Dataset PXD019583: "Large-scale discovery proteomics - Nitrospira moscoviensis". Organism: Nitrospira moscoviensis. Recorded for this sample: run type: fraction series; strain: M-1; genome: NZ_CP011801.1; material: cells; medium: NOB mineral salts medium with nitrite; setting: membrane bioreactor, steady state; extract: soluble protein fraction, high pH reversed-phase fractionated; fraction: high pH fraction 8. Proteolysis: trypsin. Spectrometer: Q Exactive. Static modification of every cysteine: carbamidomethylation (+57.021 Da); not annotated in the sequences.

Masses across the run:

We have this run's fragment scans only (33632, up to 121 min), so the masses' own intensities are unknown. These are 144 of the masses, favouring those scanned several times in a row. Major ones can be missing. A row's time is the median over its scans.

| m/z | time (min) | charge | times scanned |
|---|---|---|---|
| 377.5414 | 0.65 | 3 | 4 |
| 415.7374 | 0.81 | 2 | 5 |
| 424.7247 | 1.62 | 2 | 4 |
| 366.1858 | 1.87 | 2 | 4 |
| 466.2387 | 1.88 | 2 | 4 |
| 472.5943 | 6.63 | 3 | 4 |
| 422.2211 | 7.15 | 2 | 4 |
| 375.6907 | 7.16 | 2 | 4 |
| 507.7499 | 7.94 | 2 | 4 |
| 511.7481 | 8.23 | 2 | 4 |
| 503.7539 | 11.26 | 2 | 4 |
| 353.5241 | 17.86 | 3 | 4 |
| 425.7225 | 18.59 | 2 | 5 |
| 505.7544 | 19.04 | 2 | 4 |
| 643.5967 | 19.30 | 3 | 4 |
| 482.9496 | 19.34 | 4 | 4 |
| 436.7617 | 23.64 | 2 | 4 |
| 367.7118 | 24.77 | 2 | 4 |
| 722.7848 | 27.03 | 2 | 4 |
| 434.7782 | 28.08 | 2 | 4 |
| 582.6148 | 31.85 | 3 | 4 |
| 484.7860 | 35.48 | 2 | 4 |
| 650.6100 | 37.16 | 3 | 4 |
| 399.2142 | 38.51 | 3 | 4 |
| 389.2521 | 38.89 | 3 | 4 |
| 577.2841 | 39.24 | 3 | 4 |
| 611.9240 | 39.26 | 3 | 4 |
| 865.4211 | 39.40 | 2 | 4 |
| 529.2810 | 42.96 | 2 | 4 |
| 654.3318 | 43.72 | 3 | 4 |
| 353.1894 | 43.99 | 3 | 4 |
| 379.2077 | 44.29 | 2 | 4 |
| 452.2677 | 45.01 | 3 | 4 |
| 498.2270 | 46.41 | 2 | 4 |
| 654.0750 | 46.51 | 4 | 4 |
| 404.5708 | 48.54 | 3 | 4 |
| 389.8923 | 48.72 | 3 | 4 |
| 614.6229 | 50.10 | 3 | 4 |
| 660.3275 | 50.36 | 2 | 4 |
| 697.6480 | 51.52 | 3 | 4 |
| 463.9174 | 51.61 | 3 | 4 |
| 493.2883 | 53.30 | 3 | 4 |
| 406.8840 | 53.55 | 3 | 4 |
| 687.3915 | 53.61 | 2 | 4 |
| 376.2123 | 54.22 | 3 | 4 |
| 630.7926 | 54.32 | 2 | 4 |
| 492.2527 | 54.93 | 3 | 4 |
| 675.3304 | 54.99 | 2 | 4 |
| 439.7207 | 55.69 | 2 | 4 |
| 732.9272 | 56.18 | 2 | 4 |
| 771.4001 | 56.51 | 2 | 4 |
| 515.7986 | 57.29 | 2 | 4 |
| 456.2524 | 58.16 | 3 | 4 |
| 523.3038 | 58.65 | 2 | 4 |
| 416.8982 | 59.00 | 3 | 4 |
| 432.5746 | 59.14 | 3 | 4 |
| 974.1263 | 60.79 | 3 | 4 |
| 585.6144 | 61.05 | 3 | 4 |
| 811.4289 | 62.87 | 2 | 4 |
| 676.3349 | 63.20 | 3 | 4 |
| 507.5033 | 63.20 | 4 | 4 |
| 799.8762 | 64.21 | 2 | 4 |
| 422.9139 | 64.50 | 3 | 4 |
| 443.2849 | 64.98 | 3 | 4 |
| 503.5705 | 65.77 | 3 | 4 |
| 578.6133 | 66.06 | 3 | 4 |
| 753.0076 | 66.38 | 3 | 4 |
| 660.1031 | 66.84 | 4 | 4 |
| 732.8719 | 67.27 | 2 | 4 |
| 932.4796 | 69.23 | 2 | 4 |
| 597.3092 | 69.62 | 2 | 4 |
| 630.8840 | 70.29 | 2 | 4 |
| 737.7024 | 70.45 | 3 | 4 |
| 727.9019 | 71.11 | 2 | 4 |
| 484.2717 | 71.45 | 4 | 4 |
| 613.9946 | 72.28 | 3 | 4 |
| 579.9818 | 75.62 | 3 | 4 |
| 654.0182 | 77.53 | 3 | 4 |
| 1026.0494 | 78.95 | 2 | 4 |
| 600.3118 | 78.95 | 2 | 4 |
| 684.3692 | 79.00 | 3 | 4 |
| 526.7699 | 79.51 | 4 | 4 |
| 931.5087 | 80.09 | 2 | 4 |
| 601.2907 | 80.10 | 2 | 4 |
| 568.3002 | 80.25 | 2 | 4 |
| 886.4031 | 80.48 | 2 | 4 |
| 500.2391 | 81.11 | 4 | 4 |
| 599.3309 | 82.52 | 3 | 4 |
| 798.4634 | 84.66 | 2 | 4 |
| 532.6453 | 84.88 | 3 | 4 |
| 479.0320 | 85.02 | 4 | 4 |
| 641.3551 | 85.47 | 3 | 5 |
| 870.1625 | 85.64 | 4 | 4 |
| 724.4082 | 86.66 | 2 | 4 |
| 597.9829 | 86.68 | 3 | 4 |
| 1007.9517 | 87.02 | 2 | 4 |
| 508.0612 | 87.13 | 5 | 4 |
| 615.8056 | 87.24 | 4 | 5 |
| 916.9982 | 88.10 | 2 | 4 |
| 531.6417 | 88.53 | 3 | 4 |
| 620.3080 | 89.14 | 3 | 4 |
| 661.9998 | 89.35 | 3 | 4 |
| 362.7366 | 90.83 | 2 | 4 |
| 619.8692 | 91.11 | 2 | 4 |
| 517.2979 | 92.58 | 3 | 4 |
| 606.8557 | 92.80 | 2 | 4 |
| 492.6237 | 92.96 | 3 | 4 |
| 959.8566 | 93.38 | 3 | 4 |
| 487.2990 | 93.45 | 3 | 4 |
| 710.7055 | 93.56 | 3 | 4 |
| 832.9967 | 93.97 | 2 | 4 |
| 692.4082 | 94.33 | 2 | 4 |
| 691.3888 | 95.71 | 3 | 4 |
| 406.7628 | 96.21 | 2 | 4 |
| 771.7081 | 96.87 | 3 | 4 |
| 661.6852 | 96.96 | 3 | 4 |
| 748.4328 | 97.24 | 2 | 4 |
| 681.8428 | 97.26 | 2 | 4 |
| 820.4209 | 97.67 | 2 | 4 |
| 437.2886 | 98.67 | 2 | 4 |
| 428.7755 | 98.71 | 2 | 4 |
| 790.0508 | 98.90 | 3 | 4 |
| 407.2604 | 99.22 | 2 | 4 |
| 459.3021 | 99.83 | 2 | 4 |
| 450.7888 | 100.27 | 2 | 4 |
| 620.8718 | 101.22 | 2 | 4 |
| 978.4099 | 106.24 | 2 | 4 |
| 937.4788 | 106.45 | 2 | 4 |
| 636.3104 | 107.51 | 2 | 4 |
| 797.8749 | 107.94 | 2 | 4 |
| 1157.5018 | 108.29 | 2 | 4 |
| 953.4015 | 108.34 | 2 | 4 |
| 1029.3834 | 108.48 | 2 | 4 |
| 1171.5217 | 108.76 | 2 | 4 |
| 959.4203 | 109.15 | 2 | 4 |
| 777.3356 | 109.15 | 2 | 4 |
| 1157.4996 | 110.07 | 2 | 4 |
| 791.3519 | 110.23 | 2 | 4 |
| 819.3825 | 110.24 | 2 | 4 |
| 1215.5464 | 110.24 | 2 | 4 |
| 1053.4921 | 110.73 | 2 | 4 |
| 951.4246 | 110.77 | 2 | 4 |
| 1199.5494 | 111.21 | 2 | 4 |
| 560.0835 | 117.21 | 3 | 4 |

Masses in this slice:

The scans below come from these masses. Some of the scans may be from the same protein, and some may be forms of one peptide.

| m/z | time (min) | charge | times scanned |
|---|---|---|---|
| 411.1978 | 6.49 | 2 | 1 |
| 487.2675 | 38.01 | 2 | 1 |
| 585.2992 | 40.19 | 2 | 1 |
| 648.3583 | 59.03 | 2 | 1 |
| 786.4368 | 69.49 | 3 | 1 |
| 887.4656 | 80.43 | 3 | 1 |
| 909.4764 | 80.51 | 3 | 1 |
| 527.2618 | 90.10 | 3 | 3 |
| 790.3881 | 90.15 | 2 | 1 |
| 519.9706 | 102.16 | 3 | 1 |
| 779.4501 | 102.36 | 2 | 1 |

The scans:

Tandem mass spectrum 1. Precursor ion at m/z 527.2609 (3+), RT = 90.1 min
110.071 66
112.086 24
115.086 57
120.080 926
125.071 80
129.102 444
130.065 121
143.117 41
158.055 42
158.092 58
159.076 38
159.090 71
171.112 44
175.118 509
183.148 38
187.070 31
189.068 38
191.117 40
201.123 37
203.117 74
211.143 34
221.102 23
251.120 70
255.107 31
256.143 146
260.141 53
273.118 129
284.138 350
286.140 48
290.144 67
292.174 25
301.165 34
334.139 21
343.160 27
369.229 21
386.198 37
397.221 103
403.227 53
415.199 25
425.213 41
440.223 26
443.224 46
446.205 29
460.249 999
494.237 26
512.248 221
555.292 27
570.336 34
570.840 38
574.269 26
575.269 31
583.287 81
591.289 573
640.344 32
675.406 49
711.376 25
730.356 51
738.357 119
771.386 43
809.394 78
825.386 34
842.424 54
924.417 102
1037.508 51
Peptide call: MKPWLDAFMGLDR
How sure: confident
Other contenders: n/a
Protein: DUF3501 domain-containing protein (NITMOv2_4339, A0A0K2GIE2)
Fragment assignments:
112.086	R-NH3 immonium
120.080	F immonium
143.117	internal GL-CO
158.092	y1-NH3
159.076	internal DA-CO
159.090	W immonium
171.112	internal GL
175.118	y1
187.070	internal DA
189.068	internal MG
256.143	internal PW-CO
260.141	b2
273.118	y2-NH3
284.138	internal PW
286.140	internal GLD
290.144	y2
334.139	internal DAF
386.198	b6(2+)
397.221	internal PWL
403.227	y3
415.199	internal WLD
443.224	y4-NH3
460.249	y4
512.248	internal PWLD
574.269	y5-NH3
583.287	internal PWLDA
591.289	y5
730.356	internal PWLDAF
738.357	y6
771.386	b6
809.394	y7
825.386	b7-NH3
842.424	b7
924.417	y8
1037.508	y9

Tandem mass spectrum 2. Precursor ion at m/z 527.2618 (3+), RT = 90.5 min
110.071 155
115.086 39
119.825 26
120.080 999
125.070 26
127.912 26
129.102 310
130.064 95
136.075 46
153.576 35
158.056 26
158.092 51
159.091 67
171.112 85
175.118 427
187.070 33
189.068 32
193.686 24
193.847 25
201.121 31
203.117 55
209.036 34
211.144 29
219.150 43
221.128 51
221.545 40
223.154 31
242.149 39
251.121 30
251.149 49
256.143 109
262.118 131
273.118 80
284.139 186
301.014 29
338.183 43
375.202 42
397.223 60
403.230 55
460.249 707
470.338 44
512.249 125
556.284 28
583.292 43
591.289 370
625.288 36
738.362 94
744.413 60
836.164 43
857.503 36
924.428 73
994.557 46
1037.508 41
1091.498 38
Same precursor as scan 1 and at about the same time. Recurring here: that scan's y1, y3, y4, y5, y6, y8 and y9.
Peptide call: MKPWLDAFMGLDR
How sure: confident
Other contenders: n/a
Protein: DUF3501 domain-containing protein (NITMOv2_4339, A0A0K2GIE2)
Fragment assignments:
120.080	F immonium
158.092	y1-NH3
159.091	W immonium
171.112	internal GL
175.118	y1
187.070	internal DA
189.068	internal MG
256.143	internal PW-CO
273.118	y2-NH3
284.139	internal PW
397.223	internal PWL
403.230	y3
460.249	y4
512.249	internal PWLD
591.289	y5
738.362	y6
924.428	y8
1037.508	y9
Probable co-eluting peptide: FNIQLDPTFVESHIHLGVLHYR, 5+, precursor 527.88. Ions: b2 262.118, y2 338.183, b3 375.202, y6 744.413, y7 857.503, y8 994.557

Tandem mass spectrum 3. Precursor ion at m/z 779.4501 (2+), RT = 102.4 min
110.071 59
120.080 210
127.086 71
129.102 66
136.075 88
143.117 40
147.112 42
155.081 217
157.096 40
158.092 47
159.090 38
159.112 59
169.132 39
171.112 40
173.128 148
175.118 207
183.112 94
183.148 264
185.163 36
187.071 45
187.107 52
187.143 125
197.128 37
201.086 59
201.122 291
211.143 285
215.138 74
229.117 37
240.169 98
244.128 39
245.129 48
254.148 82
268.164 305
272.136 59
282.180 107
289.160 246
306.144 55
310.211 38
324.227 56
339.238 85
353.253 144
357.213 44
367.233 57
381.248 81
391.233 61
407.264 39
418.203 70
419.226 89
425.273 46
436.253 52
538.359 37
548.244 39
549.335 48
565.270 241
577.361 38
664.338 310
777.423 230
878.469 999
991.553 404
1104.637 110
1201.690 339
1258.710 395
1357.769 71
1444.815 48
Peptide call: ISVGPLITLVFENR
How sure: confident
Other contenders: n/a
Protein: DUF3501 domain-containing protein (NITMOv2_4339, A0A0K2GIE2)
Fragment assignments:
120.080	F immonium
127.086	internal GP-CO
129.102	internal VG-CO
155.081	internal GP
157.096	internal VG
158.092	y1-NH3
159.112	internal SV-CO
173.128	a2
175.118	y1
183.112	b2-H2O
183.148	internal PL-CO
187.107	internal SV
187.143	internal IT-CO
197.128	internal IT-H2O
201.122	b2
211.143	internal PL
215.138	internal IT
244.128	internal SVG
254.148	internal VGP
268.164	internal GPL
272.136	y2-NH3
282.180	b3-H2O
289.160	y2
324.227	internal PLI
357.213	b4
367.233	internal VGPL
381.248	internal GPLI
418.203	y3
425.273	internal PLIT
436.253	b5-H2O
538.359	internal PLITL
548.244	y4-NH3
549.335	b6-H2O
565.270	y4
664.338	y5
777.423	y6
878.469	y7
991.553	y8
1104.637	y9
1201.690	y10
1258.710	y11
1357.769	y12
1444.815	y13

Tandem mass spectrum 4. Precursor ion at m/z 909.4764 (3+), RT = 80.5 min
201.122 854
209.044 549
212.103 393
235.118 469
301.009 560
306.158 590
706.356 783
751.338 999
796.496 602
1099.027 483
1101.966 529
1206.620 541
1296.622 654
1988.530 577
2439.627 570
Peptide call: SILNVLRPHLSQAYNNAQAVTEMR isolated at M+1
How sure: fairly confident
Other contenders: n/a
Protein: HTH luxR-type domain-containing protein (NITMOv2_1813, A0A0K2GBB2)
Fragment assignments:
201.122	b2
235.118	internal PH
306.158	y2
706.356	y6
796.496	b7
1206.620	y21(2+)
1296.622	y11

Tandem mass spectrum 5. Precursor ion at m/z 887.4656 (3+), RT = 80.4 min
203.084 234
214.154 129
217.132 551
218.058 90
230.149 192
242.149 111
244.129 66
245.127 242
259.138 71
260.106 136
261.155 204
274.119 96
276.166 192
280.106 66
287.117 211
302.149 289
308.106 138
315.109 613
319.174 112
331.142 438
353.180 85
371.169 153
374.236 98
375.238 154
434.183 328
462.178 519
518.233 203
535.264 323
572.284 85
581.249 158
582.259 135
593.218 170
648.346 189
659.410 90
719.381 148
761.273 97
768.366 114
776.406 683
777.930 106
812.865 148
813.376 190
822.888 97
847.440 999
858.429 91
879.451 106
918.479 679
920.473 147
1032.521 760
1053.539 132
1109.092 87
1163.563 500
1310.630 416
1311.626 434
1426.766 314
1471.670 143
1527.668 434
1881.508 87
Peptide call: AMQLGAADFVTKPFTGDHISVVINK isolated at M+1
How sure: fairly confident
Other contenders: n/a
Protein: Sigma-54 dependent transcriptional regulator (NITMOv2_2895, A0A0K2GEB8)
Fragment assignments:
203.084	b2
244.129	y2-NH3
261.155	y2
331.142	b3
374.236	y3
572.284	b6
659.410	y6
777.930	y14(2+)
1426.766	y13

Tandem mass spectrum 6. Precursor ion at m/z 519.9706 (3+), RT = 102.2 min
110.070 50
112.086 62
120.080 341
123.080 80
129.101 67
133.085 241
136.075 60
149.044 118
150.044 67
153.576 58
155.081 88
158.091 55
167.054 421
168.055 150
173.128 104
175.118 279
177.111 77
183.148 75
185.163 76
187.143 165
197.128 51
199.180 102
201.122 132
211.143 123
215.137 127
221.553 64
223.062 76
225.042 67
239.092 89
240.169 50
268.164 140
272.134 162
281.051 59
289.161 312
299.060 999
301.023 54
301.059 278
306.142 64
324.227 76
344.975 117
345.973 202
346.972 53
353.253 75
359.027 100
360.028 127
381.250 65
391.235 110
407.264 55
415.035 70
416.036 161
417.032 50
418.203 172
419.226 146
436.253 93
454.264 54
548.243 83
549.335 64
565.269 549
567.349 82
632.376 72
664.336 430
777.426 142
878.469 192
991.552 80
Same neutral mass as scan 3, in a different charge state and at about the same time. The peaks in common include scan 3's y1, y2, y3, y4, y5, y6, y7 and y8.
Peptide call: ISVGPLITLVFENR
How sure: confident
Other contenders: n/a
Protein: DUF3501 domain-containing protein (NITMOv2_4339, A0A0K2GIE2)
Fragment assignments:
112.086	R-NH3 immonium
120.080	F immonium
158.091	y1-NH3
173.128	a2
175.118	y1
201.122	b2
268.164	internal GPL
272.134	y2-NH3
289.161	y2
324.227	internal PLI
381.250	internal GPLI
418.203	y3
436.253	b5-H2O
454.264	b5
548.243	y4-NH3
549.335	b6-H2O
565.269	y4
567.349	b6
664.336	y5
777.426	y6
878.469	y7
991.552	y8

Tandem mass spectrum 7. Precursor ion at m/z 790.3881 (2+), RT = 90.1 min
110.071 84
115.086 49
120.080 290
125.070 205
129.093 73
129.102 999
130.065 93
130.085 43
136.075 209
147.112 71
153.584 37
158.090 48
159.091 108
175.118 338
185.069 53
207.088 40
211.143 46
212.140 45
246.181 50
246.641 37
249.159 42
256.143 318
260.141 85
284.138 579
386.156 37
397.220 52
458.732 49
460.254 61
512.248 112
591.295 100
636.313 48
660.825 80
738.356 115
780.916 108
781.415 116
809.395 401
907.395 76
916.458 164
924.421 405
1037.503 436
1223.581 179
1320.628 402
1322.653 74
The same neutral mass as scan 1, at another charge and at about the same time. Shared peaks include scan 1's b2, y1, y4, y5, y6, y7, y8 and y9.
Peptide call: MKPWLDAFMGLDR
How sure: confident
Other contenders: n/a
Protein: DUF3501 domain-containing protein (NITMOv2_4339, A0A0K2GIE2)
Fragment assignments:
120.080	F immonium
158.090	y1-NH3
159.091	W immonium
175.118	y1
256.143	internal PW-CO
260.141	b2
284.138	internal PW
397.220	internal PWL
460.254	y4
512.248	internal PWLD
591.295	y5
660.825	y11(2+)
738.356	y6
809.395	y7
907.395	y8-NH3
924.421	y8
1037.503	y9
1223.581	y10
1320.628	y11

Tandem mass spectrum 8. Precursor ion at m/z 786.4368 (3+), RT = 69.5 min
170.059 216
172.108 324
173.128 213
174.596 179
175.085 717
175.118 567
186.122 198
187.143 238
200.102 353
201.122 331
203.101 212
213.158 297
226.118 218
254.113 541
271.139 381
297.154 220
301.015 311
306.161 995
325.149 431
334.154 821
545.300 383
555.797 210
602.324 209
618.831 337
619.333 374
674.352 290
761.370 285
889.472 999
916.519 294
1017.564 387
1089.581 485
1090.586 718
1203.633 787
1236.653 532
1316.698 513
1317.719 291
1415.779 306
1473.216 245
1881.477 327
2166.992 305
Peptide call: QAAASTVTVLVLGETGTGKEVVAR
How sure: fairly confident
Other contenders: n/a
Protein: Sigma-54 dependent transcriptional regulator (NITMOv2_2895, A0A0K2GEB8)
Fragment assignments:
172.108	a2
175.118	y1
200.102	b2
254.113	b3-NH3
271.139	b3
325.149	b4-NH3
602.324	y12(2+)
916.519	y9
1017.564	y10
1203.633	y12
1415.779	y14

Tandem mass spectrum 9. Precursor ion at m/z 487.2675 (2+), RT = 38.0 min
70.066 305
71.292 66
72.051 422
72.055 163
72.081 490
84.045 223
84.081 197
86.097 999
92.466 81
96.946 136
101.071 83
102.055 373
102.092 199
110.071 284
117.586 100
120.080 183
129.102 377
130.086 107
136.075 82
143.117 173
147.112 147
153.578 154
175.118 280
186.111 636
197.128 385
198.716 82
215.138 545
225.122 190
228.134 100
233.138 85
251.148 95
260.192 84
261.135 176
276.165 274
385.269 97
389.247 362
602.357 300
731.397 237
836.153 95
Peptide call: ELENVLTR
How sure: confident
Other contenders: n/a
Protein: Sigma-54 dependent transcriptional regulator (NITMOv2_2895, A0A0K2GEB8)
Fragment assignments:
72.081	V immonium
84.045	E-H2O immonium
86.097	L/I immonium
102.055	a1
175.118	y1
215.138	a2
225.122	b2-H2O
276.165	y2
389.247	y3
602.357	y5
731.397	y6

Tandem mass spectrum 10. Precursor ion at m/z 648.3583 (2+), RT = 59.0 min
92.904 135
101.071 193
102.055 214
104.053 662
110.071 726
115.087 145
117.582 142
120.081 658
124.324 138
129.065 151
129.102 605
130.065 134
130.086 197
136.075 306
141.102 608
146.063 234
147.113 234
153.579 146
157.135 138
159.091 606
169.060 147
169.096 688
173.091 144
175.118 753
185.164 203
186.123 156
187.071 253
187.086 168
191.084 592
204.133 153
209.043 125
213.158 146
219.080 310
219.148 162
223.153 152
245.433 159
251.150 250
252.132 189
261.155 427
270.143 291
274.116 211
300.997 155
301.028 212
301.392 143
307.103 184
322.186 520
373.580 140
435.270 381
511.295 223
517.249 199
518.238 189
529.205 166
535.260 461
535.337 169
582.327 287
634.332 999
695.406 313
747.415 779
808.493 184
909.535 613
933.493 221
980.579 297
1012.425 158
Peptide call: MSPATLLAHLNK
How sure: confident
Other contenders: n/a
Protein: Argininosuccinate synthase (argG, A0A0K2G8A9)
Fragment assignments:
104.053	M immonium
110.071	H immonium
129.102	y1-H2O
130.086	y1-NH3
147.113	y1
191.084	a2
219.080	b2
252.132	internal PAT-H2O
261.155	y2
270.143	internal PAT
322.186	internal LAH
435.270	internal LLAH
511.295	y4
582.327	y5
695.406	y6
808.493	y7
909.535	y8
980.579	y9
Probable co-eluting peptide: EGSSWLVQTMR, 2+, precursor 647.31. Ions: y1 175.118, b2 187.071, y4 535.260, y5 634.332, y6 747.415, y7 933.493

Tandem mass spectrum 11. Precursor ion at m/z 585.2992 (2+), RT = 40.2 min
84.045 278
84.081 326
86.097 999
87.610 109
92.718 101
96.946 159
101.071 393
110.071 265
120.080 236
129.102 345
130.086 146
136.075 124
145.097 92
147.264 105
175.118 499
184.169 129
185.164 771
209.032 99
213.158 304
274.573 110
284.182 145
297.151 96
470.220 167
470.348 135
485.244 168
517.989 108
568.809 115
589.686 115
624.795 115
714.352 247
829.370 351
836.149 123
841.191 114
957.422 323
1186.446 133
Peptide call: VLQDQTFYR
How sure: confident
Other contenders: n/a
Protein: Sigma-54 dependent transcriptional regulator (NITMOv2_2895, A0A0K2GEB8)
Fragment assignments:
84.045	Q-NH3 immonium
86.097	L/I immonium
101.071	Q immonium
120.080	F immonium
136.075	Y immonium
175.118	y1
185.164	a2
213.158	b2
470.220	y7-H2O(2+)
485.244	y3
714.352	y5
829.370	y6
957.422	y7

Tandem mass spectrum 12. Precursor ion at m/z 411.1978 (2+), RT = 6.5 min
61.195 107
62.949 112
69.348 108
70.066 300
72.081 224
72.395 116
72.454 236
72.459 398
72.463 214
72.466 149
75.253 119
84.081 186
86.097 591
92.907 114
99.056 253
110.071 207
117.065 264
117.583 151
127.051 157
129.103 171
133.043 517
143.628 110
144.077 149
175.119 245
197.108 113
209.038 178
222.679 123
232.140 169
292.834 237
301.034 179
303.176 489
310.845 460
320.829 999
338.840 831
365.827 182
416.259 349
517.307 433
Peptide call: GSCTLAGR
How sure: confident
Other contenders: n/a
Protein: Argininosuccinate synthase (argG, A0A0K2G8A9)
Fragment assignments:
86.097	L/I immonium
117.065	a2
127.051	b2-H2O
133.043	C(cam) immonium
175.119	y1
232.140	y2
303.176	y3
416.259	y4
517.307	y5

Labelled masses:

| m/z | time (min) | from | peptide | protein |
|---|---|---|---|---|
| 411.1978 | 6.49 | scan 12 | GSCTLAGR | argG |
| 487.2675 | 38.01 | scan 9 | ELENVLTR | Sigma-54 dependent transcriptional regulator (A0A0K2GEB8) |
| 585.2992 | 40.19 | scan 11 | VLQDQTFYR | Sigma-54 dependent transcriptional regulator (A0A0K2GEB8) |
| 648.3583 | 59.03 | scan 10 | MSPATLLAHLNK | argG |
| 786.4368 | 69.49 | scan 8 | QAAASTVTVLVLGETGTGKEVVAR | Sigma-54 dependent transcriptional regulator (A0A0K2GEB8) |
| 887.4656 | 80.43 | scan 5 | AMQLGAADFVTKPFTGDHISVVINK isolated at M+1 | Sigma-54 dependent transcriptional regulator (A0A0K2GEB8) |
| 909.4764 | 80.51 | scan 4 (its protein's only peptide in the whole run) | SILNVLRPHLSQAYNNAQAVTEMR isolated at M+1 | HTH luxR-type domain-containing protein (A0A0K2GBB2) (rests on one peptide) |
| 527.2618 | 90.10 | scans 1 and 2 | MKPWLDAFMGLDR | DUF3501 domain-containing protein (A0A0K2GIE2) |
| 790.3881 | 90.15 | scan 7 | MKPWLDAFMGLDR | DUF3501 domain-containing protein (A0A0K2GIE2) |
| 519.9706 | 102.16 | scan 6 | ISVGPLITLVFENR | DUF3501 domain-containing protein (A0A0K2GIE2) |
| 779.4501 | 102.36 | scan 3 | ISVGPLITLVFENR | DUF3501 domain-containing protein (A0A0K2GIE2) |

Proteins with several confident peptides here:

- Scans 1, 2, 3, 6 and 7: 2 peptides of DUF3501 domain-containing protein (NITMOv2_4339, A0A0K2GIE2). These scans cover residues 35-48 and 101-113 of its 196 residues.
- Scans 5, 8, 9 and 11: 4 peptides of Sigma-54 dependent transcriptional regulator (NITMOv2_2895, A0A0K2GEB8). These scans cover residues 105-129, 170-193, 269-277 and 373-380 of its 478 residues.
- Scans 10 and 12: 2 peptides of Argininosuccinate synthase (argG, A0A0K2G8A9). These scans cover residues 239-250 and 350-357 of its 404 residues.